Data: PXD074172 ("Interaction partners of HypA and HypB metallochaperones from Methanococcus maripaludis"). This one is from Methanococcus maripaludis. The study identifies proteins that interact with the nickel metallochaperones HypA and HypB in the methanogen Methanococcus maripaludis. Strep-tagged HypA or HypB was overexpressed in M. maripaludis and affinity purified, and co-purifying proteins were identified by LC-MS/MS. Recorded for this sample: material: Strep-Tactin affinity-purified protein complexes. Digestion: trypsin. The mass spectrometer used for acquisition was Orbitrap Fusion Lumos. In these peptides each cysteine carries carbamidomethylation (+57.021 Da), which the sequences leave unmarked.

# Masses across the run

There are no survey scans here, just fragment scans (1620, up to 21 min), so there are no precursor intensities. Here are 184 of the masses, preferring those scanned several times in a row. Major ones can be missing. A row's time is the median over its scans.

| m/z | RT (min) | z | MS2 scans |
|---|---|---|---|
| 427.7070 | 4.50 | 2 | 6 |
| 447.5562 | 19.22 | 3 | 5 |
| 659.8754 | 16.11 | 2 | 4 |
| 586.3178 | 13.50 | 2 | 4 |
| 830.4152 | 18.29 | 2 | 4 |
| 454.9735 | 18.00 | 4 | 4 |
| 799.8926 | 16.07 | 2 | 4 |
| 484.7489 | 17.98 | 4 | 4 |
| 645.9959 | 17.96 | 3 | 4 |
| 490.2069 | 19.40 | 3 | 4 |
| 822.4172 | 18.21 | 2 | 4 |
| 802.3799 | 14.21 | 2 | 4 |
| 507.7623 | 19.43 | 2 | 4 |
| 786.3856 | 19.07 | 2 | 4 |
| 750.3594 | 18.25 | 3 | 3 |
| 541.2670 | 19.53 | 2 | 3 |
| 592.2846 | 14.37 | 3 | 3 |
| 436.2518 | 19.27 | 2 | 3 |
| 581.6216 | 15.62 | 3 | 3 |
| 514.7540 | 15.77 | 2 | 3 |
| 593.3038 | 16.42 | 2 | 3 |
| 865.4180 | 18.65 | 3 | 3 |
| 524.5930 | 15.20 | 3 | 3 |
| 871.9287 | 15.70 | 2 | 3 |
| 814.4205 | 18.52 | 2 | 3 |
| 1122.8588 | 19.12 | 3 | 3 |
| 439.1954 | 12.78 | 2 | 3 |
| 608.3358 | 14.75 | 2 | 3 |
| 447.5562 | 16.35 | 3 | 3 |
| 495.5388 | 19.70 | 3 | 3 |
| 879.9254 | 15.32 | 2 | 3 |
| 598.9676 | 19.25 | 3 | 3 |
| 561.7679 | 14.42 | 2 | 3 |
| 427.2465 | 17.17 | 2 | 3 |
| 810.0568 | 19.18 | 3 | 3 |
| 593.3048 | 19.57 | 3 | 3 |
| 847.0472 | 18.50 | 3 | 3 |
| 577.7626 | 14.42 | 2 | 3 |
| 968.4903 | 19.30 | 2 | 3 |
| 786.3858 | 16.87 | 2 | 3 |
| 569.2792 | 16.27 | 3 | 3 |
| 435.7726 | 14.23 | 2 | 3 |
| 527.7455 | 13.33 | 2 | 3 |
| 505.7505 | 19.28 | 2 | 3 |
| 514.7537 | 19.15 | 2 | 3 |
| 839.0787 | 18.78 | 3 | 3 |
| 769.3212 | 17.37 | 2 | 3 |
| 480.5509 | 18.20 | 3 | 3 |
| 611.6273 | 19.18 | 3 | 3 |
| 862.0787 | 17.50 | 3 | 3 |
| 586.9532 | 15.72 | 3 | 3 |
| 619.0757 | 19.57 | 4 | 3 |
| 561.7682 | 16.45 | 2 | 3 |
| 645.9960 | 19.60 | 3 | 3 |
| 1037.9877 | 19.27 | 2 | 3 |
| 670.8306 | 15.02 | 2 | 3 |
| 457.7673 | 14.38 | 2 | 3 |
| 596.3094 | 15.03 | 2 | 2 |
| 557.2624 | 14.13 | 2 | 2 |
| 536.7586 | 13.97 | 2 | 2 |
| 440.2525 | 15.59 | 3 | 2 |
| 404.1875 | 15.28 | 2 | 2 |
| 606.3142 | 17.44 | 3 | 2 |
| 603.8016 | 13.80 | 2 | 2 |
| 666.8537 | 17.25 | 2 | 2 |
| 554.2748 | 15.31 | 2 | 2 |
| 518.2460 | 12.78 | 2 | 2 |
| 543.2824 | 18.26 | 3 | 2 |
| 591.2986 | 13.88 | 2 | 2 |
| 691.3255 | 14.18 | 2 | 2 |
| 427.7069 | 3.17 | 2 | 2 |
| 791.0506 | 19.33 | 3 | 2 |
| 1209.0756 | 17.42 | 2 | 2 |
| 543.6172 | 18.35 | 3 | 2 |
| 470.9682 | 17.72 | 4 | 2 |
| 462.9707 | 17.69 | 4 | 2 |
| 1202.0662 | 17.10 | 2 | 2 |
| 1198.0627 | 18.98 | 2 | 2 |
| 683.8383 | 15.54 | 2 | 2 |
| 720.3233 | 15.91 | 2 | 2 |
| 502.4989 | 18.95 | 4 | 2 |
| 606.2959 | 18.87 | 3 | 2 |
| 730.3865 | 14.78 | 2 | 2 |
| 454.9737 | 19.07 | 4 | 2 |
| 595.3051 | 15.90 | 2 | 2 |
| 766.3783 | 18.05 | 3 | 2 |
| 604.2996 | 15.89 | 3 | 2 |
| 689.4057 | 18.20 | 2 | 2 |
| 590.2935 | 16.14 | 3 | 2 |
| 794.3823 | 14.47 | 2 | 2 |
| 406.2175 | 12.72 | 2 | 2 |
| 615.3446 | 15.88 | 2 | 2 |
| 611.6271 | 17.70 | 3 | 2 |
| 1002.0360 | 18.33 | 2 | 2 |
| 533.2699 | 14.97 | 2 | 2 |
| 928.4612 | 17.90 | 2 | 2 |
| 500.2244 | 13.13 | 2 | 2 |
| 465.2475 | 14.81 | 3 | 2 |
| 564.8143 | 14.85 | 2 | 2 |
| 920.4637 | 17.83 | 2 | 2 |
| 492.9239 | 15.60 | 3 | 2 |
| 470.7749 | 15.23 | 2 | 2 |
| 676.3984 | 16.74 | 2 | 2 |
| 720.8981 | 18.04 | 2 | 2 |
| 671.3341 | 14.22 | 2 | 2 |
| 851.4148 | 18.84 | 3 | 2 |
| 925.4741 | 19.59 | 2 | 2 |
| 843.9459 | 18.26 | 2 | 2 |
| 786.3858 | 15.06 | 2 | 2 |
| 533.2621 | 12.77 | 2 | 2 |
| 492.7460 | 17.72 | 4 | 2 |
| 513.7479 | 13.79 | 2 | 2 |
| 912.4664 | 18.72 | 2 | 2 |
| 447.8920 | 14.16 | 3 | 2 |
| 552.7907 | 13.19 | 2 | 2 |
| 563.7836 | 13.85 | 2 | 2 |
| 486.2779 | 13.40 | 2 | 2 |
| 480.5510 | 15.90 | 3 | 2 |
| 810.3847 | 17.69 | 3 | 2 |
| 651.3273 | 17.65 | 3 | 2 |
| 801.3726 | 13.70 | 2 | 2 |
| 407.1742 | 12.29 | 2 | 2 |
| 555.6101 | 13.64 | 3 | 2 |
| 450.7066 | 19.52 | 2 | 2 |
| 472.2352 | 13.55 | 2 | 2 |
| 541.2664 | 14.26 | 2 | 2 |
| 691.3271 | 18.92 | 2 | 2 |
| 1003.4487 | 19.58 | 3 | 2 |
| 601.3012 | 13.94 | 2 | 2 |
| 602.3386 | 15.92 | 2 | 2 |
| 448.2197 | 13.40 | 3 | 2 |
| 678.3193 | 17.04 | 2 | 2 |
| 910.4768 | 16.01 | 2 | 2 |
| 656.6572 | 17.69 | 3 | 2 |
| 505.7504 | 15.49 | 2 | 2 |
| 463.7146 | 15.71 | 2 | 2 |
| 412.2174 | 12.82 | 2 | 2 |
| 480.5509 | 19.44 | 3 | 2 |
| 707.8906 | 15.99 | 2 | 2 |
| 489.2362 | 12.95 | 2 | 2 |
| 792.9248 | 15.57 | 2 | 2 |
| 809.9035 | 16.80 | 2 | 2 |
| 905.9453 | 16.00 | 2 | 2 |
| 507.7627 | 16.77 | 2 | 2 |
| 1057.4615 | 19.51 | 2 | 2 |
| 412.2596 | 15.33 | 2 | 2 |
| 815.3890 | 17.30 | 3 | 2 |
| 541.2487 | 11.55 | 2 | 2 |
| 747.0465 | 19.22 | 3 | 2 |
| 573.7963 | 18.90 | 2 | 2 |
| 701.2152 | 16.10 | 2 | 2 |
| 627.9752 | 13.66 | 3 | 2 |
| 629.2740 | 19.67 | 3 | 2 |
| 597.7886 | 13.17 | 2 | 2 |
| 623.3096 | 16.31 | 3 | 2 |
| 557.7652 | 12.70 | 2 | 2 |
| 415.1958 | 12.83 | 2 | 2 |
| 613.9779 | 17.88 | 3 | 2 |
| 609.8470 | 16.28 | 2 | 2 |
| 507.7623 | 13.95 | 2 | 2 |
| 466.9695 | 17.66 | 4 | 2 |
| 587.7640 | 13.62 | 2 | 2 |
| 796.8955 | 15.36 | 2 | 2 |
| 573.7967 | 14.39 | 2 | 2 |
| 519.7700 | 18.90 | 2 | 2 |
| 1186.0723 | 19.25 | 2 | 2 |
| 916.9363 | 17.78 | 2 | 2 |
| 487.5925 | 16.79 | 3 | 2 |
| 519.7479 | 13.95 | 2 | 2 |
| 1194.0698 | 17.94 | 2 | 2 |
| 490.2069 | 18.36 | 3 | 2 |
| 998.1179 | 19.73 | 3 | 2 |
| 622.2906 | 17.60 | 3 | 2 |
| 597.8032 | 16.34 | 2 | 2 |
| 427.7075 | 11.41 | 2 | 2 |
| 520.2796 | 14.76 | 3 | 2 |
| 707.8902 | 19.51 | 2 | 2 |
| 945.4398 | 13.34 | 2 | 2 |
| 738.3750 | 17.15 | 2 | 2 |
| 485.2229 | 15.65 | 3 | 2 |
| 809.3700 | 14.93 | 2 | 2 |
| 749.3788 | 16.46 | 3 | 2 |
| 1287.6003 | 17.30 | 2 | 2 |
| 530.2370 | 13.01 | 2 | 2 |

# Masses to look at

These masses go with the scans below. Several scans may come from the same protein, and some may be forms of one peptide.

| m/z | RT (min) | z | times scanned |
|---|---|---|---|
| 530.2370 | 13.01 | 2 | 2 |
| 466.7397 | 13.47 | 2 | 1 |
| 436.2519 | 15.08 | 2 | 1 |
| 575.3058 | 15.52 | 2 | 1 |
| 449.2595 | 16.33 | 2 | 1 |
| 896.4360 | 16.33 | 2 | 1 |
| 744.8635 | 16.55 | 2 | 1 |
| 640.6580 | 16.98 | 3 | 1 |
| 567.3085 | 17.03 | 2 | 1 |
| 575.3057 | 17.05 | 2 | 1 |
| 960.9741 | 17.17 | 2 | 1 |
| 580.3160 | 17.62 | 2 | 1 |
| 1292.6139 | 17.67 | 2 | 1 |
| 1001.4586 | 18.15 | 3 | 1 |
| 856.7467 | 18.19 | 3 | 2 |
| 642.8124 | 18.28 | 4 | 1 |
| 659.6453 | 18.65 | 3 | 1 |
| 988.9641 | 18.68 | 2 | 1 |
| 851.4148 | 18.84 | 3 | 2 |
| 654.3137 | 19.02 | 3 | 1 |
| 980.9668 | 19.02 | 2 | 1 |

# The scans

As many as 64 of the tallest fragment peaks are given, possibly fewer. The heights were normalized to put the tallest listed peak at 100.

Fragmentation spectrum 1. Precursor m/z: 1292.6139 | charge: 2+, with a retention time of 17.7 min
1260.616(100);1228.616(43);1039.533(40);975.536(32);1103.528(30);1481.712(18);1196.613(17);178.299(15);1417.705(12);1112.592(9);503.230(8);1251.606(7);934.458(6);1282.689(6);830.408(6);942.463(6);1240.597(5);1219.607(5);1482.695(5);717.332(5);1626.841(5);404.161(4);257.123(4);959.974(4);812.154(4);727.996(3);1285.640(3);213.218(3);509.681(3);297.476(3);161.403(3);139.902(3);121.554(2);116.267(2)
Fragment assignments: y_10 (1103.528), y_11 (1240.597), y_18²⁺ (934.458), b_3 (257.123), b_4 (404.161), b_5 (503.230), b_7 (717.332), b_8 (830.408), b_15 (1481.712), b_15-CH4SO (1417.705), p-CH4SO²⁺ (1260.616)
Best hit: AGQM[+15.9949]VVDITGGEGIHPPNLM[+31.9898]VGGMR
Certainty: 25%
Alternative assignments: AGQM[+15.9949]VVDITGGEGIHPPNLMVGGM[+31.9898]R - 10%; anything else - 65%

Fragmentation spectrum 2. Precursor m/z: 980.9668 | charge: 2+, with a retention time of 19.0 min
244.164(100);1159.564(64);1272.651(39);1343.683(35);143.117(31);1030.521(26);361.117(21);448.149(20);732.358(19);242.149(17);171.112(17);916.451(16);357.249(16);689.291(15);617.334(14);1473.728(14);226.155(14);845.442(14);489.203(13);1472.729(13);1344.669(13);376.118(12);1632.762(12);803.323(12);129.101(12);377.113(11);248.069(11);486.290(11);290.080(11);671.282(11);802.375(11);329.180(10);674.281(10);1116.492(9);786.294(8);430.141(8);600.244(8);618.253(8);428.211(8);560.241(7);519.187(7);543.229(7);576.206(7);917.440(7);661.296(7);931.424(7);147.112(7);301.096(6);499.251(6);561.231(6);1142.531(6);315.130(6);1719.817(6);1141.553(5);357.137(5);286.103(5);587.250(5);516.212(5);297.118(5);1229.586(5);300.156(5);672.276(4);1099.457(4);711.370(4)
Fragment assignments: y_1 (147.112), y_2 (244.164), y_3 (357.249), y_4 (486.290), y_5 (617.334), y_6 (732.358), y_7 (845.442), y_9 (1030.521), y_10 (1159.564), y_11 (1272.651), y_12 (1343.683), y_13 (1472.729), y_14 (1632.762), b_2 (171.112), b_3 (242.149), b_4 (329.180), b_5 (489.203), b_6 (618.253), b_7 (689.291), b_8 (802.375), b_9 (931.424), b_11 (1116.492), b_12 (1229.586), y_1-H2O (129.101), y_2-H2O (226.155), y_10-H2O (1141.553), y_10-NH3 (1142.531), b_6-H2O (600.244), b_7-H2O (671.282), b_11-NH3 (1099.457), a_2 (143.117), a_7 (661.296), internal SC (248.069), internal CE (290.080), internal ENA-H2O (297.118), internal AID (300.156), internal ENA (315.130), internal CEA (361.117), internal DME (376.118), internal SCE (377.113), internal AIEN (428.211), internal ASCE (448.149), y_13 iso1 (1473.728)
Best hit: GIASCEAIENAIDMEIPK
Certainty: 99%
Alternative assignments: n/a

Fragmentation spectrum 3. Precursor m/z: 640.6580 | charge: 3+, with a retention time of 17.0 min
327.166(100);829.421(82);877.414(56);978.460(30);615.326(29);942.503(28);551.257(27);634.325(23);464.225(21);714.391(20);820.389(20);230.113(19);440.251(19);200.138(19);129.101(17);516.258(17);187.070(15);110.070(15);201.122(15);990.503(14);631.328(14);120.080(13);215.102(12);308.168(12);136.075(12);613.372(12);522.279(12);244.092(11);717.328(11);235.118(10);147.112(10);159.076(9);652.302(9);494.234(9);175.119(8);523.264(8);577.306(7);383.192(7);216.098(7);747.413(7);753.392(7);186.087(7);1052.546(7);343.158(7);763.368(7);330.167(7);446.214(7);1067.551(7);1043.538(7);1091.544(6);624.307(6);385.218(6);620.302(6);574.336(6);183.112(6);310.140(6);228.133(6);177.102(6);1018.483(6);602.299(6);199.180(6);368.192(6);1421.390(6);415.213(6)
Fragment assignments: y_2 (230.113), y_3 (327.166), y_4 (464.225), y_5 (577.306), y_6 (634.325), y_7 (763.368), y_8 (820.389), y_9 (877.414), y_10 (978.460), y_11 (1091.544), b_2 (200.138), b_4 (385.218), b_5 (516.258), b_6 (615.326), b_6²⁺ (308.168), b_7 (714.391), b_8 (829.421), b_8²⁺ (415.213), b_9 (942.503), b_10²⁺ (522.279), y_3-NH3 (310.140), y_4-H2O (446.214), b_2-NH3 (183.112), b_3-H2O²⁺ (120.080), b_4-NH3 (368.192), internal TG (159.076), internal GQ (186.087), internal GE (187.070), internal VD (215.102), internal TGG (216.098), internal HP (235.118), internal GGE (244.092), internal DIT (330.167), immonium H (110.070)
Best hit: KAGQMVVDITGGEGIHPPN
Certainty: 99%
Alternative assignments: n/a

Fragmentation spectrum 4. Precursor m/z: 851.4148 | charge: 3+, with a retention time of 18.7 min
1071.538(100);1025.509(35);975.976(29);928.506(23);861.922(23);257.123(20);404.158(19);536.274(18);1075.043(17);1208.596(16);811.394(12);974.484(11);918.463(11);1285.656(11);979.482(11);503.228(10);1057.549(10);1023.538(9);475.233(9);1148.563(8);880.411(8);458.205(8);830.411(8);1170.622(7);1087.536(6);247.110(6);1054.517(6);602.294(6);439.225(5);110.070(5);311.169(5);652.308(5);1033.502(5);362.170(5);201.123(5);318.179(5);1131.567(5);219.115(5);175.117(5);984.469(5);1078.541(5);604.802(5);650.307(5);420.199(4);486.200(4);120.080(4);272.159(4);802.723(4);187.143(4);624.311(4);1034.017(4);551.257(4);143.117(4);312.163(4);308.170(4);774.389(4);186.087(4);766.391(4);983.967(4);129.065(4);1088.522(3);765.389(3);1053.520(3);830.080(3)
Fragment assignments: y_1 (175.117), y_4 (420.199), y_6 (650.307), y_8²⁺ (439.225), y_9 (974.484), y_10 (1071.538), y_10²⁺ (536.274), y_11 (1208.596), y_11²⁺ (604.802), y_16²⁺ (811.394), y_17²⁺ (861.922), y_18²⁺ (918.463), y_19²⁺ (975.976), y_20²⁺ (1025.509), y_21²⁺ (1075.043), y_22²⁺ (1148.563), b_2 (129.065), b_3 (257.123), b_4 (404.158), b_5 (503.228), b_6 (602.294), b_8 (830.411), y_10-NH3 (1054.517), b_5-NH3 (486.200), a_5 (475.233), p-CH4SO³⁺ (830.080), internal GQ (186.087), internal M[+15.9949]V-CO (219.115), internal M[+15.9949]V (247.110), internal ITG (272.159), internal GIH (308.170), immonium H (110.070)
Best hit: AGQM[+15.9949]VVDITGGEGIHPPNLMVGGMR
Certainty: 99%
Alternative assignments: n/a

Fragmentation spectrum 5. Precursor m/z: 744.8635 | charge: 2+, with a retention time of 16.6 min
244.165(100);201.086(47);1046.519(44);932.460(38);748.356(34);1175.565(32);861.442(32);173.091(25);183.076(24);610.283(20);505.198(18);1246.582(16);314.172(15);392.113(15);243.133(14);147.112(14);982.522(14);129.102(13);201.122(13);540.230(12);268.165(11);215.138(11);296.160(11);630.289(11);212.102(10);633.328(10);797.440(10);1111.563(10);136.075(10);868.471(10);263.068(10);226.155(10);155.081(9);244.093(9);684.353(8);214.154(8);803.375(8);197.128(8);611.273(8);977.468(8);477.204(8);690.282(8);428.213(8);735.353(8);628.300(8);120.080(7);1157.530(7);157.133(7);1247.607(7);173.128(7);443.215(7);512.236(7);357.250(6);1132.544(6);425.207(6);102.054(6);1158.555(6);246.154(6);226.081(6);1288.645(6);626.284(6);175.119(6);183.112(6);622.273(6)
Relative to scan 2, the neutral mass is about 472.21 Da lighter. Shared peaks include that scan's y_1, y_2 and y_3.
Fragment assignments: y_1 (147.112), y_2 (244.165), y_3 (357.250), y_5 (633.328), y_6 (748.356), y_7 (861.442), y_9 (1046.519), y_10 (1175.565), y_11 (1288.645), b_2 (201.086), b_3 (314.172), b_4 (443.215), b_6 (628.300), y_1-H2O (129.102), y_2-H2O (226.155), y_6-CH4SO (684.353), y_7-CH4SO (797.440), y_9-CH4SO (982.522), y_10-CH4SO (1111.563), b_2-H2O (183.076), b_3-H2O (296.160), b_4-H2O (425.207), b_5-NH3 (540.230), b_6-H2O (610.283), b_6-NH3 (611.273), a_1 (102.054), a_2 (173.091), internal IE-CO (215.138), internal EN-H2O (226.081), internal IE (243.133), internal EN (244.093), internal DM[+15.9949] (263.068), internal DM[+15.9949]E (392.113), internal AIEN (428.213), internal IDM[+15.9949]E (505.198)
Best hit: EAIENAIDM[+15.9949]EIPK
Certainty: 99%
Alternative assignments: n/a

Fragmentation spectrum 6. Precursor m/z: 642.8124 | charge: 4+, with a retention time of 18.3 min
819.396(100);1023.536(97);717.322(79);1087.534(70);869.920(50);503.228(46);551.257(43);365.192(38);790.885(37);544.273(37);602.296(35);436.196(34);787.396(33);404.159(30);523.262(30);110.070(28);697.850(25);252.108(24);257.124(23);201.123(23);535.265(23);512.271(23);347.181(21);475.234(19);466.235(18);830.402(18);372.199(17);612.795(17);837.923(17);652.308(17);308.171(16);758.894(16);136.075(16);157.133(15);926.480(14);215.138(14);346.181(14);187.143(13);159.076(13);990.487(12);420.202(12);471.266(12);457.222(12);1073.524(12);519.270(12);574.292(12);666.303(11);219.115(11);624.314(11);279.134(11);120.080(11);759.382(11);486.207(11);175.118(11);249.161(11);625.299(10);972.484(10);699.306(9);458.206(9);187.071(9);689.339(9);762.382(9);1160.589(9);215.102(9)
Fragment assignments: y_1 (175.118), y_4 (420.202), y_5 (519.270), y_6 (666.303), y_9 (990.487), y_10 (1087.534), y_10²⁺ (544.273), y_11²⁺ (612.795), y_13²⁺ (697.850), y_14²⁺ (762.382), y_15²⁺ (790.885), y_16²⁺ (819.396), y_17²⁺ (869.920), y_20³⁺ (689.339), b_3 (257.124), b_4 (404.159), b_5 (503.228), b_6 (602.296), b_7 (717.322), b_8 (830.402), y_9-CH4SO (926.480), y_10-CH4SO (1023.536), y_10-CH4SO²⁺ (512.271), y_16-CH4SO²⁺ (787.396), y_17-CH4SO²⁺ (837.923), b_5-NH3 (486.207), b_7-H2O (699.306), a_5 (475.234), internal TG (159.076), internal GE (187.071), internal IT-CO (187.143), internal VD (215.102), internal IT (215.138), internal GIH (308.171), internal M[+15.9949]VV (346.181), immonium H (110.070)
Best hit: AGQM[+15.9949]VVDITGGEGIHPPNLM[+15.9949]VGGMR
Certainty: 50%
Alternative assignments: AGQM[+15.9949]VVDITGGEGIHPPNLMVGGM[+15.9949]R - 50%

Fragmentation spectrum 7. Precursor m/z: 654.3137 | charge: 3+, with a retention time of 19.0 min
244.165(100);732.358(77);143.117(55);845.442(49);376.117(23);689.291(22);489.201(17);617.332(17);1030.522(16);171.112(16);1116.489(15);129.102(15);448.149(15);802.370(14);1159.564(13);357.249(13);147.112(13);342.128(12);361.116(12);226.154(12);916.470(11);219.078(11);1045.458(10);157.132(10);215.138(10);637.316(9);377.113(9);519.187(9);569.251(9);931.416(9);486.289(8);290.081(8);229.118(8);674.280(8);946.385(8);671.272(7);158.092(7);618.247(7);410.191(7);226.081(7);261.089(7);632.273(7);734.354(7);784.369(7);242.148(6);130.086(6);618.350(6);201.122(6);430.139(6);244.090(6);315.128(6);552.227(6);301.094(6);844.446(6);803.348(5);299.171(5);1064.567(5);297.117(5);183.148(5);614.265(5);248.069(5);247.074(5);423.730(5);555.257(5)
Same neutral mass as scan 2, in a different charge state and at about the same time. Recurring here: scan 2's y_2, y_3, y_4, y_5, y_6, y_7, y_9 and y_10.
Fragment assignments: y_1 (147.112), y_2 (244.165), y_3 (357.249), y_4 (486.289), y_5 (617.332), y_6 (732.358), y_7 (845.442), y_8 (916.470), y_9 (1030.522), y_10 (1159.564), b_2 (171.112), b_3 (242.148), b_6 (618.247), b_7 (689.291), b_8 (802.370), b_9 (931.416), b_10 (1045.458), b_11 (1116.489), y_1-H2O (129.102), y_1-NH3 (130.086), y_2-H2O (226.154), b_7-H2O (671.272), b_8-H2O (784.369), a_2 (143.117), internal ID-CO (201.122), internal DM-CO (219.078), internal EN-H2O (226.081), internal ID (229.118), internal EN (244.090), internal DM (247.074), internal SC (248.069), internal ME (261.089), internal CE (290.081), internal ENA-H2O (297.117), internal NAI (299.171), internal ENA (315.128), internal CEA (361.116), internal DME (376.117), internal SCE (377.113), internal ASCE (448.149), internal IDME (489.201)
Best hit: GIASCEAIENAIDMEIPK
Certainty: 99%
Alternative assignments: n/a

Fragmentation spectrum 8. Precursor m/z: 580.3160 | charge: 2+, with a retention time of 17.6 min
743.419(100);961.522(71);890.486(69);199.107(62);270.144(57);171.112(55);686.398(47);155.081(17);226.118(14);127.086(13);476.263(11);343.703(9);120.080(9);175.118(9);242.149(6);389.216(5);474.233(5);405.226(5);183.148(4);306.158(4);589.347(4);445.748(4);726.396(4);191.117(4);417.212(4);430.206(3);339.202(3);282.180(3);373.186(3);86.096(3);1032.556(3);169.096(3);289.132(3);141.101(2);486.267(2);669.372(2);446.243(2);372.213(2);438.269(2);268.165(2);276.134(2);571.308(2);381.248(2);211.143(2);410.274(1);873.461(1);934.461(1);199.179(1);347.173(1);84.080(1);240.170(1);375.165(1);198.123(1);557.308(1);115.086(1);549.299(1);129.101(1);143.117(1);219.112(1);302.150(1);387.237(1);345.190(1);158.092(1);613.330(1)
Fragment assignments: y_1 (175.118), y_2 (306.158), y_3 (405.226), y_4 (476.263), y_5 (589.347), y_6 (686.398), y_6²⁺ (343.703), y_7 (743.419), y_7²⁺ (372.213), y_8 (890.486), y_8²⁺ (445.748), y_9 (961.522), y_10 (1032.556), b_2 (199.107), b_3 (270.144), b_4 (417.212), b_5 (474.233), y_1-NH3 (158.092), y_2-NH3 (289.132), y_6-NH3 (669.372), y_7-NH3 (726.396), y_8-NH3 (873.461), a_2 (171.112), a_3 (242.149), a_4 (389.216), p-H2O²⁺ (571.308), internal GP-CO (127.086), internal GP (155.081), internal PI-CO (183.148), internal AF-CO (191.117), internal PI (211.143), internal AF (219.112), internal GPI (268.165), internal AFG (276.134), internal PIA (282.180), internal FGP (302.150), internal GPIA (339.202), internal AAFG (347.173), internal AFGP (373.186), internal PIAV (381.248), immonium L/I (86.096), immonium F (120.080)
Best hit: [+26.0157]-TAAFGPIAVMR
Certainty: 85%
Alternative assignments: anything else - 15%

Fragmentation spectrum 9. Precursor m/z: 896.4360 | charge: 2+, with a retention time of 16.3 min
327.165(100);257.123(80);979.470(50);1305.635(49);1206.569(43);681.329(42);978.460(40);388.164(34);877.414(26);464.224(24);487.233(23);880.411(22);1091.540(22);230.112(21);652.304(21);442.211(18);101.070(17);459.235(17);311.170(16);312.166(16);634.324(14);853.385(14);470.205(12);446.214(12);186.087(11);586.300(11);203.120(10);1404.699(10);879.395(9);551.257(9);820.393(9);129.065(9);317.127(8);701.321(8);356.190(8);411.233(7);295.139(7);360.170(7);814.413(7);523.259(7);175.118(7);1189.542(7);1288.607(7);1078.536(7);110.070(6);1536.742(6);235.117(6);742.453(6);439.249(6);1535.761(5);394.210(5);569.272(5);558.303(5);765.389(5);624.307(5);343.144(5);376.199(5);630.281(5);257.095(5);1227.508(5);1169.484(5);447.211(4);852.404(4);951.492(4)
Against scan 3, this peptide measures about 128.09 Da lighter. Shared peaks include scan 3's y_2, y_3, y_4, y_6, y_8, y_9, y_10 and y_11. Shifted by that mass: that scan's b_4 to 257.123 (b_3 here), b_5 to 388.164 (b_4 here), b_6 to 487.233 (b_5 here), b_7 to 586.300 (b_6 here), b_8 to 701.321 (b_7 here).
Fragment assignments: y_2 (230.112), y_3 (327.165), y_4 (464.224), y_6 (634.324), y_8 (820.393), y_9 (877.414), y_10 (978.460), y_11 (1091.540), y_12 (1206.569), y_13 (1305.635), y_14 (1404.699), y_15 (1535.761), b_2 (129.065), b_3 (257.123), b_4 (388.164), b_5 (487.233), b_6 (586.300), b_7 (701.321), b_8 (814.413), y_4-H2O (446.214), y_12-NH3 (1189.542), y_13-NH3 (1288.607), y_17-NH3²⁺ (852.404), b_5-NH3 (470.205), b_6-NH3 (569.272), a_2 (101.070), a_4 (360.170), a_5 (459.235), a_6 (558.303), internal GQ (186.087), internal HP (235.117), internal GQM (317.127), immonium H (110.070)
Best hit: AGQMVVDITGGEGIHPPN
Certainty: 99%
Alternative assignments: n/a

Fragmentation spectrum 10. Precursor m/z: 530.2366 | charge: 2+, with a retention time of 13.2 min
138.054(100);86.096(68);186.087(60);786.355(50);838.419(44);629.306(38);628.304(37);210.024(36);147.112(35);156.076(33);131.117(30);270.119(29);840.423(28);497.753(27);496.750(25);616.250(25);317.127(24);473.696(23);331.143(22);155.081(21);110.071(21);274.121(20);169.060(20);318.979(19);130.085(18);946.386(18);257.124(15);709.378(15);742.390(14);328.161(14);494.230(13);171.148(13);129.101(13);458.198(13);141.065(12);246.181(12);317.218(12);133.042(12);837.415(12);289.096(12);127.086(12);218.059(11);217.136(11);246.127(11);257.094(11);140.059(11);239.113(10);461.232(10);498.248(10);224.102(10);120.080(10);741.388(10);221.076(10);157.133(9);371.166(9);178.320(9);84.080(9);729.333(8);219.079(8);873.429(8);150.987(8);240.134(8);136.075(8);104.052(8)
Fragment assignments: y_1 (156.076), y_2 (257.124), y_3 (328.161), y_5 (616.250), y_6 (729.333), y_7 (786.355), y_8 (946.386), y_8²⁺ (473.696), b_2 (274.121), b_3 (331.143), y_2-H2O (239.113), a_2 (246.127), immonium L/I (86.096), immonium H (110.071), immonium C(cam) (133.042)
Best hit: ICGICQATH
Certainty: 99%
Alternative assignments: n/a

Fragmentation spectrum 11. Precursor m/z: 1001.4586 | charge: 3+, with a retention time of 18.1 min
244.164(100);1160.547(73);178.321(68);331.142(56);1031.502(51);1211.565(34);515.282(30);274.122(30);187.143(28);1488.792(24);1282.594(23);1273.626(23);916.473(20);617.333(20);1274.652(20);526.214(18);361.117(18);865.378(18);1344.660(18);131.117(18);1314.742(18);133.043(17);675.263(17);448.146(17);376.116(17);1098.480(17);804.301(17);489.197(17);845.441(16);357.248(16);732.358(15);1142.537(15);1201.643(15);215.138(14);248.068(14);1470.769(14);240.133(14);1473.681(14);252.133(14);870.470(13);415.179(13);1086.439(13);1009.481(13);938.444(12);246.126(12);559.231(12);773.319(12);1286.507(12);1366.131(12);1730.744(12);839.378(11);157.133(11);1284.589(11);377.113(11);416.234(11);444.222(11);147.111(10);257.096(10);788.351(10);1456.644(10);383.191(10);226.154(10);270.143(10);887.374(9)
Relative to scan 7, the neutral mass is about 1041.43 Da heavier. Recurring here: that scan's y_1, y_2, y_3, y_5, y_6, y_7 and y_8.
Fragment assignments: y_1 (147.111), y_2 (244.164), y_3 (357.248), y_5 (617.333), y_6 (732.358), y_7 (845.441), y_8 (916.473), y_9 (1031.502), y_10 (1160.547), y_11 (1273.626), y_12 (1344.660), b_2 (274.122), b_3 (331.142), b_4 (444.222), b_10 (1098.480), b_11 (1211.565), b_12 (1282.594), b_16²⁺ (865.378), y_2-H2O (226.154), y_10-H2O (1142.537), b_8-NH3 (887.374), a_2 (246.126), internal SC (248.068), internal CEA (361.117), internal DME (376.116), internal SCE (377.113), internal N[+0.9840]AID (415.179), internal ASCE (448.146), internal IDME (489.197), immonium C(cam) (133.043)
Best hit: ICGICQATHGIASCEAIEN[+0.9840]AIDMEIPK
Certainty: 99%
Alternative assignments: n/a

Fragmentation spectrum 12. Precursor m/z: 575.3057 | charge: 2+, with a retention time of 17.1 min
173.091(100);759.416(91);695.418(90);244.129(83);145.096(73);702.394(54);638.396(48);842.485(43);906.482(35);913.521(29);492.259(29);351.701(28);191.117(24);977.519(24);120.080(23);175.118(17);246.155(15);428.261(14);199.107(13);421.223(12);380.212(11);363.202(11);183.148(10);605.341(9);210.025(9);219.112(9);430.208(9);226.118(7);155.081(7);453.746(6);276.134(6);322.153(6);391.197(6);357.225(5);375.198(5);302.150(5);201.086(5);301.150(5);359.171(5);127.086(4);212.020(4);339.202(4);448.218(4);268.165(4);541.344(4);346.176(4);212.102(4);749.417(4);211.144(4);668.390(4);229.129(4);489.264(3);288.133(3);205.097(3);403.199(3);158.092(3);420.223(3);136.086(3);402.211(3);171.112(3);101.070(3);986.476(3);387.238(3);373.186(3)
Fragment assignments: y_1 (175.118), y_2 (322.153), y_3 (421.223), y_4 (492.259), y_5 (605.341), y_6 (702.394), y_6²⁺ (351.701), y_7 (759.416), y_7²⁺ (380.212), y_8 (906.482), y_8²⁺ (453.746), y_9 (977.519), y_9²⁺ (489.264), b_2 (173.091), b_3 (244.129), b_4 (391.197), b_5 (448.218), y_1-NH3 (158.092), y_3-CH4SO (357.225), y_4-CH4SO (428.261), y_5-CH4SO (541.344), y_6-CH4SO (638.396), y_7-CH4SO (695.418), y_8-CH4SO (842.485), y_9-CH4SO (913.521), b_2-H2O (155.081), b_3-H2O (226.118), b_4-H2O (373.186), b_5-H2O (430.208), a_2 (145.096), a_4 (363.202), a_5 (420.223), internal AV (171.112), internal PI-CO (183.148), internal AF-CO (191.117), internal FG (205.097), internal PI (211.144), internal AF (219.112), internal GPI (268.165), internal AFG (276.134), internal FGP (302.150), internal GPIA (339.202), immonium F (120.080)
Best hit: TAAFGPIAVM[+15.9949]R
Certainty: 99%
Alternative assignments: n/a

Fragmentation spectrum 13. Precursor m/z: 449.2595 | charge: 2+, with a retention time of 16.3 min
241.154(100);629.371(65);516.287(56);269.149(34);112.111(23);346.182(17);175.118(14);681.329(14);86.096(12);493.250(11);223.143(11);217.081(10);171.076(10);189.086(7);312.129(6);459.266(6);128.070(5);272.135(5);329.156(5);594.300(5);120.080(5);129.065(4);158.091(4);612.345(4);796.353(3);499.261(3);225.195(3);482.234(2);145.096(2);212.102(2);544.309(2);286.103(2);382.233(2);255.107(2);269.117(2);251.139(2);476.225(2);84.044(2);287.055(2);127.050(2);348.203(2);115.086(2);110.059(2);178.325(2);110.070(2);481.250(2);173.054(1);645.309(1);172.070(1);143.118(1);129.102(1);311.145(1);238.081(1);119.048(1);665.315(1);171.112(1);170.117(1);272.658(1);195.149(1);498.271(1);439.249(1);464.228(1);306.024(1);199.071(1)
Fragment assignments: y_1 (175.118), y_3 (346.182), y_4 (459.266), y_5 (516.287), y_6 (629.371), b_2 (269.149), b_3 (382.233), b_4 (439.249), y_1-NH3 (158.091), y_2-NH3 (272.135), y_3-NH3 (329.156), y_5-NH3 (499.261), y_6-NH3 (612.345), b_2-H2O (251.139), a_1 (128.070), a_2 (241.154), internal LG-CO (143.118), internal LG (171.112), internal GN (172.070), immonium E-H2O (84.044), immonium L/I (86.096)
Best hit: [+26.0157]-ELLGLGNR
Certainty: 85%
Alternative assignments: anything else - 15%

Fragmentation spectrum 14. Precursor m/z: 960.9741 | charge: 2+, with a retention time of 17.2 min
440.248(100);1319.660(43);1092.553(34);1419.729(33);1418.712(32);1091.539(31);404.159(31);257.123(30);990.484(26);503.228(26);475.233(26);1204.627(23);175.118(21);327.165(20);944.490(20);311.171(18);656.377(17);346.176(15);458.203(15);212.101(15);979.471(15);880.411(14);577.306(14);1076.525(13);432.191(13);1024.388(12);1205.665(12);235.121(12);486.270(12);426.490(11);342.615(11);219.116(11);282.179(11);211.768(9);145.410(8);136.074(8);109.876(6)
Compared with scan 4, this peptide measures about 631.29 Da lighter. Recurring here: that scan's b_3, b_4 and b_5. Moved by the same mass: that scan's y_10 to 440.248 (y_4 here), y_11 to 577.306 (y_5 here).
Fragment assignments: y_4 (440.248), y_5 (577.306), y_10 (990.484), y_11 (1091.539), y_12 (1204.627), y_13 (1319.660), y_14 (1418.712), b_3 (257.123), b_4 (404.159), b_5 (503.228), a_5 (475.233), internal PN (212.101), internal M[+15.9949]VV (346.176), internal GQM[+15.9949]V (432.191)
Best hit: AGQM[+15.9949]VVDITGGEGIHPPNL
Certainty: 99%
Alternative assignments: n/a

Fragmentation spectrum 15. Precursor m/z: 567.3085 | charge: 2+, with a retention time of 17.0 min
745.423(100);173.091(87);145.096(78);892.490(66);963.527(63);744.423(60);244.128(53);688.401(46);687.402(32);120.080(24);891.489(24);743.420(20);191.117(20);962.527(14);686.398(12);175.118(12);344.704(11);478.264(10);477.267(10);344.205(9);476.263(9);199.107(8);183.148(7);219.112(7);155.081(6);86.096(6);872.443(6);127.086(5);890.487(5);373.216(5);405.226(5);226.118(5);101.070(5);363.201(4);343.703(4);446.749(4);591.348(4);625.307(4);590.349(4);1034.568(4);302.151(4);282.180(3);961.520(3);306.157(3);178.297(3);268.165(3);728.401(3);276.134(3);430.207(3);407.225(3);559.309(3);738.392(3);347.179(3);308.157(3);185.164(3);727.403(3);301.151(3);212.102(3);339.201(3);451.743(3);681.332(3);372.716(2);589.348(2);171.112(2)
Against scan 12, the neutral mass is about 15.99 Da lighter. Shared peaks include that scan's b_2, b_3 and y_1. Moved by the same mass: that scan's y_2 to 306.157, y_3 to 405.226, y_4 to 476.263, y_5 to 589.348, y_6 to 686.398.
Fragment assignments: y_1 (175.118), y_2 (306.157), y_3 (405.226), y_4 (476.263), y_5 (589.348), y_6 (686.398), y_6²⁺ (343.703), y_7 (743.420), y_8 (890.487), y_9 (961.520), b_2 (173.091), b_3 (244.128), b_2-H2O (155.081), b_3-H2O (226.118), b_5-H2O (430.207), a_2 (145.096), internal GPI (268.165), internal AFG (276.134), internal PIA (282.180), internal FGP (302.151), internal GPIA (339.201), immonium L/I (86.096), immonium F (120.080)
Best hit: TAAFGPIAVMR
Certainty: 99%
Alternative assignments: n/a

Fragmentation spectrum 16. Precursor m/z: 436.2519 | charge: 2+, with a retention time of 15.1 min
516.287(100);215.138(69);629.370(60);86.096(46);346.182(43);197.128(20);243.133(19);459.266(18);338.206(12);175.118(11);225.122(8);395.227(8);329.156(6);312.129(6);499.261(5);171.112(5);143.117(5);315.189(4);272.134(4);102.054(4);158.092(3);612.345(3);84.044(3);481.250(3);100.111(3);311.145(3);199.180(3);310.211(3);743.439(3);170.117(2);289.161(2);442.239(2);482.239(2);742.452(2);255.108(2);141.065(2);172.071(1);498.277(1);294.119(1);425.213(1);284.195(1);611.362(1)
Compared with scan 13, this peptide measures about 26.02 Da lighter. Shared peaks include that scan's y_1, y_3, y_4, y_5 and y_6. Moved by the same mass: that scan's b_2 to 243.133.
Fragment assignments: y_1 (175.118), y_2 (289.161), y_3 (346.182), y_4 (459.266), y_5 (516.287), y_6 (629.370), y_6²⁺ (315.189), y_7 (742.452), b_2 (243.133), y_1-NH3 (158.092), y_2-NH3 (272.134), y_3-NH3 (329.156), y_4-NH3 (442.239), y_5-NH3 (499.261), y_6-NH3 (612.345), b_2-H2O (225.122), b_3-H2O (338.206), b_4-H2O (395.227), a_1 (102.054), a_2 (215.138), internal LG-CO (143.117), internal LG (171.112), internal GN (172.071), internal LLG (284.195), immonium E-H2O (84.044), immonium L/I (86.096)
Best hit: ELLGLGNR
Certainty: 99%
Alternative assignments: n/a

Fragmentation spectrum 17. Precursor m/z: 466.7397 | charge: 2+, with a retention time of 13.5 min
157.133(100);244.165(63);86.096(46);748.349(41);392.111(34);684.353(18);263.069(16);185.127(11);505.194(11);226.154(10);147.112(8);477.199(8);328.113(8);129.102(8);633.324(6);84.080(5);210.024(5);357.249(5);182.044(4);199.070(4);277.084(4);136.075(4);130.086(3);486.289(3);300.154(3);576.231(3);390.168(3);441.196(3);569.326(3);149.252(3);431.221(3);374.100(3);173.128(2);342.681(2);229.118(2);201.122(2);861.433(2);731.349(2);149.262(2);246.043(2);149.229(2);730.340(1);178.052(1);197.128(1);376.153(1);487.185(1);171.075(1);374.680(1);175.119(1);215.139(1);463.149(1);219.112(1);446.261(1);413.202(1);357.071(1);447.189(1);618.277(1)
Relative to scan 5, the neutral mass is about 556.25 Da lighter. Shared peaks include that scan's y_1, y_2, y_3, y_5, y_6 and y_7.
Fragment assignments: y_1 (147.112), y_2 (244.165), y_3 (357.249), y_4 (486.289), y_5 (633.324), y_6 (748.349), y_6²⁺ (374.680), y_7 (861.433), y_7²⁺ (431.221), b_2 (185.127), b_3 (300.154), b_4 (447.189), b_5 (576.231), y_1-H2O (129.102), y_1-NH3 (130.086), y_2-H2O (226.154), y_5-CH4SO (569.326), y_6-CH4SO (684.353), y_6-H2O (730.340), y_6-CH4SO²⁺ (342.681), a_2 (157.133), internal ID-CO (201.122), internal ID (229.118), internal DM[+15.9949] (263.069), internal M[+15.9949]E (277.084), internal DM[+15.9949]E-H2O (374.100), internal IDM[+15.9949] (376.153), internal M[+15.9949]EI (390.168), internal DM[+15.9949]E (392.111), internal IDM[+15.9949]E (505.194), immonium K-NH3 (84.080), immonium L/I (86.096)
Best hit: AIDM[+15.9949]EIPK
Certainty: 99%
Alternative assignments: n/a

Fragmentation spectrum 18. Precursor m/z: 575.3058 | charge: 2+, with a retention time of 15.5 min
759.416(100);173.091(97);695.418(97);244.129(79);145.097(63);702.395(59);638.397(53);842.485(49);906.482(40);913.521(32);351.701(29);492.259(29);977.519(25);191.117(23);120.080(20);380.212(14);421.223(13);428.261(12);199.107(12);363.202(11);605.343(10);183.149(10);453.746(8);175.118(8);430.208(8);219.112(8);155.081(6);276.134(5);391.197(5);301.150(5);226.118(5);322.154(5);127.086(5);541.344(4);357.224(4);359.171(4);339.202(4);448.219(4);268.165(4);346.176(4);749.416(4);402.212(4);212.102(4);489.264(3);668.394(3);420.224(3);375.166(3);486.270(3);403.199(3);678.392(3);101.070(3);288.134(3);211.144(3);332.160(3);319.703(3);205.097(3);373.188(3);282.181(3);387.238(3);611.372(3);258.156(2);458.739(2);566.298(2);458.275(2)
Same precursor as scan 12, but 2 min earlier. Recurring here: that scan's y_6, y_6²⁺, y_7, y_7²⁺, y_8, y_8²⁺, y_9 and y_9²⁺.
Fragment assignments: y_1 (175.118), y_2 (322.154), y_3 (421.223), y_4 (492.259), y_5 (605.343), y_6 (702.395), y_6²⁺ (351.701), y_7 (759.416), y_7²⁺ (380.212), y_8 (906.482), y_8²⁺ (453.746), y_9 (977.519), y_9²⁺ (489.264), b_2 (173.091), b_3 (244.129), b_4 (391.197), b_5 (448.219), y_2-CH4SO (258.156), y_3-CH4SO (357.224), y_4-CH4SO (428.261), y_5-CH4SO (541.344), y_6-CH4SO (638.397), y_6-CH4SO²⁺ (319.703), y_7-CH4SO (695.418), y_8-CH4SO (842.485), y_9-CH4SO (913.521), b_2-H2O (155.081), b_3-H2O (226.118), b_4-H2O (373.188), b_5-H2O (430.208), a_2 (145.097), a_4 (363.202), a_5 (420.224), p-H2O²⁺ (566.298), internal PI-CO (183.149), internal AF-CO (191.117), internal FG (205.097), internal PI (211.144), internal AF (219.112), internal GPI (268.165), internal AFG (276.134), internal PIA (282.181), internal GPIA (339.202), immonium F (120.080)
Best hit: TAAFGPIAVM[+15.9949]R
Certainty: 99%
Alternative assignments: n/a

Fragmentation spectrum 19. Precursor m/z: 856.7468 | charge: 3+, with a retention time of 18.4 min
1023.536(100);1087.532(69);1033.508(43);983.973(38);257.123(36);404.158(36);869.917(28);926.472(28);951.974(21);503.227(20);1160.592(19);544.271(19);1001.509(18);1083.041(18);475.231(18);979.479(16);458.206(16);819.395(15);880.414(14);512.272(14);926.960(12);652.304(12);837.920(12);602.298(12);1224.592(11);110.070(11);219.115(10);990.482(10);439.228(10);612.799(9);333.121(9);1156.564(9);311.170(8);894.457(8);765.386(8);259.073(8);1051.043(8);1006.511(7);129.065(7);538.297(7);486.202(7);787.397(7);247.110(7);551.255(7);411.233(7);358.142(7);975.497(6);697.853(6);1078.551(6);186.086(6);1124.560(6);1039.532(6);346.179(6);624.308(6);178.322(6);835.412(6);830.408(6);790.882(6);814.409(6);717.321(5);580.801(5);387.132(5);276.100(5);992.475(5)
Compared with scan 4, the neutral mass is about 16.00 Da heavier. Recurring here: scan 4's b_2, b_3, b_4, b_5, b_6 and b_8. Moved by the same mass, divided by the ion's charge: that scan's y_9 to 990.482, y_10 to 1087.532, y_10²⁺ to 544.271, y_11 to 1224.592, y_11²⁺ to 612.799.
Fragment assignments: y_9 (990.482), y_10 (1087.532), y_10²⁺ (544.271), y_11 (1224.592), y_11²⁺ (612.799), y_13²⁺ (697.853), y_15²⁺ (790.882), y_16²⁺ (819.395), y_17²⁺ (869.917), y_19²⁺ (983.973), y_20²⁺ (1033.508), y_21²⁺ (1083.041), y_22²⁺ (1156.564), b_2 (129.065), b_3 (257.123), b_4 (404.158), b_5 (503.227), b_6 (602.298), b_7 (717.321), b_8 (830.408), b_19²⁺ (951.974), y_10-CH4SO (1023.536), y_10-CH4SO²⁺ (512.272), y_11-CH4SO (1160.592), y_11-CH4SO²⁺ (580.801), y_16-CH4SO²⁺ (787.397), y_17-CH4SO²⁺ (837.920), y_20-CH4SO²⁺ (1001.509), y_21-CH4SO²⁺ (1051.043), y_22-CH4SO²⁺ (1124.560), b_4-NH3 (387.132), b_5-CH4SO (439.228), b_5-NH3 (486.202), b_6-CH4SO (538.297), a_5 (475.231), p-CH4SO³⁺ (835.412), internal GQ (186.086), internal M[+15.9949]V-CO (219.115), internal M[+15.9949]V (247.110), internal QM[+15.9949] (276.100), internal GQM[+15.9949] (333.121), internal M[+15.9949]VV (346.179), immonium H (110.070)
Best hit: AGQM[+15.9949]VVDITGGEGIHPPNLM[+15.9949]VGGMR
Certainty: 70%
Alternative assignments: AGQM[+15.9949]VVDITGGEGIHPPNLMVGGM[+15.9949]R - 25%

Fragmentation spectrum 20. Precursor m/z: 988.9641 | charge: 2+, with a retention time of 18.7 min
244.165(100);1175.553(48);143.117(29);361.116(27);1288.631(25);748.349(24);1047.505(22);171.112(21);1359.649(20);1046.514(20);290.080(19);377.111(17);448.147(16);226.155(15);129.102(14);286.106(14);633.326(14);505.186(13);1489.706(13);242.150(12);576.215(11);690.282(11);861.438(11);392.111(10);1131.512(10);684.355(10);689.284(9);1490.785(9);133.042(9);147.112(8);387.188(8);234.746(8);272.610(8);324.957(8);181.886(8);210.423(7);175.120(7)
Against scan 7, the neutral mass is about 15.99 Da heavier. Recurring here: that scan's b_2, b_3, b_7, y_1 and y_2. Moved by the same mass: scan 7's y_5 to 633.326, y_6 to 748.349, y_7 to 861.438, y_9 to 1046.514, y_10 to 1175.553.
Fragment assignments: y_1 (147.112), y_2 (244.165), y_5 (633.326), y_6 (748.349), y_7 (861.438), y_9 (1046.514), y_10 (1175.553), y_11 (1288.631), b_2 (171.112), b_3 (242.150), b_7 (689.284), y_1-H2O (129.102), y_2-H2O (226.155), y_6-CH4SO (684.355), a_2 (143.117), internal CE (290.080), internal CEA (361.116), internal SCE (377.111), internal DM[+15.9949]E (392.111), internal ASCE (448.147), immonium C(cam) (133.042)
Best hit: GIASCEAIENAIDM[+15.9949]EIPK
Certainty: 99%
Alternative assignments: n/a

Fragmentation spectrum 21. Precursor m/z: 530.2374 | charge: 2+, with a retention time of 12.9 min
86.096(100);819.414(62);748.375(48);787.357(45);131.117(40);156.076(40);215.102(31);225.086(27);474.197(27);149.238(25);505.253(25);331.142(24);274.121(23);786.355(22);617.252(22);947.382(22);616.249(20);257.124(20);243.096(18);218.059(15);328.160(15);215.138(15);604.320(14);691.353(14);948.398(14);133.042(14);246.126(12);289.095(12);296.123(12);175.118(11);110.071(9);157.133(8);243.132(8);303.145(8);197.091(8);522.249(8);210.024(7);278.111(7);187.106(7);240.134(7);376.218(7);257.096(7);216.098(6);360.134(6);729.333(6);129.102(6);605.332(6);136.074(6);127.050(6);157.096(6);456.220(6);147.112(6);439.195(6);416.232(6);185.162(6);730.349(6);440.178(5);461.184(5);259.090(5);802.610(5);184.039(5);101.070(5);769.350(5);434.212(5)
The same precursor as scan 10 and at about the same time. The peaks in common include scan 10's b_2, b_3, y_1, y_2, y_3, y_5, y_6 and y_7.
Fragment assignments: y_1 (156.076), y_2 (257.124), y_3 (328.160), y_4 (456.220), y_5 (616.249), y_6 (729.333), y_7 (786.355), b_2 (274.121), b_3 (331.142), y_4-NH3 (439.195), a_2 (246.126), a_3 (303.145), internal CQA (360.134), immonium L/I (86.096), immonium Q (101.070), immonium H (110.071), immonium C(cam) (133.042)
Best hit: ICGICQATH
Certainty: 99%
Alternative assignments: n/a

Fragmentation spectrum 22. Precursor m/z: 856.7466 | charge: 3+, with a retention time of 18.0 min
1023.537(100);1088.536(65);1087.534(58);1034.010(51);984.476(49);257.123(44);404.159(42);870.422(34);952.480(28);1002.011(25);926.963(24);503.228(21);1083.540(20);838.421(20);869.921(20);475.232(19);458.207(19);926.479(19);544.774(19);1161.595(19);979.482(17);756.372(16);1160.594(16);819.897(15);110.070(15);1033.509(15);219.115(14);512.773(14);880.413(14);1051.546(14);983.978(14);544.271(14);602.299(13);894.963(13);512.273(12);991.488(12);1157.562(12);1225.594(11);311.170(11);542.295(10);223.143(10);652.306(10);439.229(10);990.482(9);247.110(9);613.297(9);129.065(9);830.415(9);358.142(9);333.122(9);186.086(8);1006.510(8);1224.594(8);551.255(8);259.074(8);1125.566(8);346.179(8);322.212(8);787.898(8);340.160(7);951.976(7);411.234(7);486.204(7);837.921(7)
Compared with scan 4, the neutral mass is about 16.00 Da heavier. The peaks in common include scan 4's b_2, b_3, b_4, b_5, b_6 and b_8. Shifted by that mass, divided by the ion's charge: scan 4's y_9 to 990.482, y_10 to 1087.534, y_10²⁺ to 544.271, y_11 to 1224.594, y_17²⁺ to 869.921.
Fragment assignments: y_9 (990.482), y_10 (1087.534), y_10²⁺ (544.271), y_11 (1224.594), y_17²⁺ (869.921), y_19²⁺ (983.978), y_20²⁺ (1033.509), b_2 (129.065), b_3 (257.123), b_4 (404.159), b_5 (503.228), b_6 (602.299), b_8 (830.415), b_19²⁺ (951.976), y_10-CH4SO (1023.537), y_10-CH4SO²⁺ (512.273), y_11-CH4SO (1160.594), y_17-CH4SO²⁺ (837.921), b_4-CH4SO (340.160), b_5-CH4SO (439.229), b_5-NH3 (486.204), a_5 (475.232), internal GQM[+15.9949] (333.122), internal M[+15.9949]VV (346.179), immonium H (110.070), y_10-CH4SO²⁺ iso1 (512.773), y_17²⁺ iso1 (870.422), y_10 iso1 (1088.536), y_11-CH4SO iso1 (1161.595), y_11 iso1 (1225.594)
Best hit: AGQM[+15.9949]VVDITGGEGIHPPNLM[+15.9949]VGGMR
Certainty: 75%
Alternative assignments: AGQM[+15.9949]VVDITGGEGIHPPNLMVGGM[+15.9949]R - 25%

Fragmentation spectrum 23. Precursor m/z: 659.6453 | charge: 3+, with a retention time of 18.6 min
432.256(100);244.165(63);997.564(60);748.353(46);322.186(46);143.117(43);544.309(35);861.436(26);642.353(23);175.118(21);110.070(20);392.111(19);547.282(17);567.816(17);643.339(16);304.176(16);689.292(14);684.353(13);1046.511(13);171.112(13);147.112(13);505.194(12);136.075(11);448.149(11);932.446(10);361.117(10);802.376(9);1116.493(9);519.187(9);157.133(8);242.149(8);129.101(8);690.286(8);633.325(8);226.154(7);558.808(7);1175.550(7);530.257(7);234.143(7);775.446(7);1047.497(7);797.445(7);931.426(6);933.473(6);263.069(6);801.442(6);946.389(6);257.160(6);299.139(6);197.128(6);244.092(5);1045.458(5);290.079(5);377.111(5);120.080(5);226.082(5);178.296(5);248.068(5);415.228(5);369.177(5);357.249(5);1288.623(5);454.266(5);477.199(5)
Same neutral mass as scan 20, at another charge and at about the same time. The peaks in common include that scan's b_7, y_1, y_2, y_5, y_6, y_7, y_9 and y_10.
Fragment assignments: y_1 (147.112), y_2 (244.165), y_3 (357.249), y_5 (633.325), y_6 (748.353), y_7 (861.436), y_9 (1046.511), y_10 (1175.550), b_2 (171.112), b_3 (242.149), b_7 (689.292), b_8 (802.376), b_10 (1045.458), b_11 (1116.493), y_1-H2O (129.101), y_2-H2O (226.154), y_6-CH4SO (684.353), a_2 (143.117), internal CEA (361.117), internal SCE (377.111), internal DM[+15.9949]E (392.111), internal ASCE (448.149), internal IDM[+15.9949]E (505.194)
Best hit: GIASCEAIENAIDM[+15.9949]EIPK
Certainty: 99%
Alternative assignments: n/a

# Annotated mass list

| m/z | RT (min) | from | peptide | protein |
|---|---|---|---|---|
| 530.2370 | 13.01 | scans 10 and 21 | ICGICQATH | fruA |
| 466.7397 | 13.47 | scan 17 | AIDM[+15.9949]EIPK | fruA |
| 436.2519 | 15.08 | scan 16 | ELLGLGNR | fruA |
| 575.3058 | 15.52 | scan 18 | TAAFGPIAVM[+15.9949]R | fruA |
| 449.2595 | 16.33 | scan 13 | [+26.0157]-ELLGLGNR | fruA |
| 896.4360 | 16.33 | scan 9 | AGQMVVDITGGEGIHPPN | fruA |
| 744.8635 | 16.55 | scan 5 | EAIENAIDM[+15.9949]EIPK | fruA |
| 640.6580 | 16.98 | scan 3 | KAGQMVVDITGGEGIHPPN | fruA |
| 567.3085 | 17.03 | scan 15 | TAAFGPIAVMR | fruA |
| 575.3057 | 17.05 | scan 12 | TAAFGPIAVM[+15.9949]R | fruA |
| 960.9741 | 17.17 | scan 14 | AGQM[+15.9949]VVDITGGEGIHPPNL | fruA |
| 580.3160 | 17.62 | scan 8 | [+26.0157]-TAAFGPIAVMR | fruA |
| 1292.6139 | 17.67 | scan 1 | AGQM[+15.9949]VVDITGGEGIHPPNLM[+31.9898]VGGMR (only a guess) | fruA, if the peptide is right |
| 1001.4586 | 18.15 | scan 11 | ICGICQATHGIASCEAIEN[+0.9840]AIDMEIPK | fruA |
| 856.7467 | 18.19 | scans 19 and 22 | AGQM[+15.9949]VVDITGGEGIHPPNLM[+15.9949]VGGMR (site uncertain) | fruA |
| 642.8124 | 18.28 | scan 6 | AGQM[+15.9949]VVDITGGEGIHPPNLM[+15.9949]VGGMR (site uncertain) | fruA |
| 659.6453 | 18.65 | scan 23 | GIASCEAIENAIDM[+15.9949]EIPK | fruA |
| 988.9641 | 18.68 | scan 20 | GIASCEAIENAIDM[+15.9949]EIPK | fruA |
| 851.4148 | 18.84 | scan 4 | AGQM[+15.9949]VVDITGGEGIHPPNLMVGGMR | fruA |
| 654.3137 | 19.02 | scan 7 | GIASCEAIENAIDMEIPK | fruA |
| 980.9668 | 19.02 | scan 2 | GIASCEAIENAIDMEIPK | fruA |

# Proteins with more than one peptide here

- Scans 2, 3, 4, 5, 6, 7, 8, 9, 10, 11, 12, 13, 14, 15, 16, 17, 18, 19, 20, 21, 22 and 23: 11 peptides of Coenzyme F420 hydrogenase subunit alpha (fruA, Q6LXG9). These scans cover residues 51-88, 95-102 and 139-164 of its 414 residues. Scan 1 may belong here too.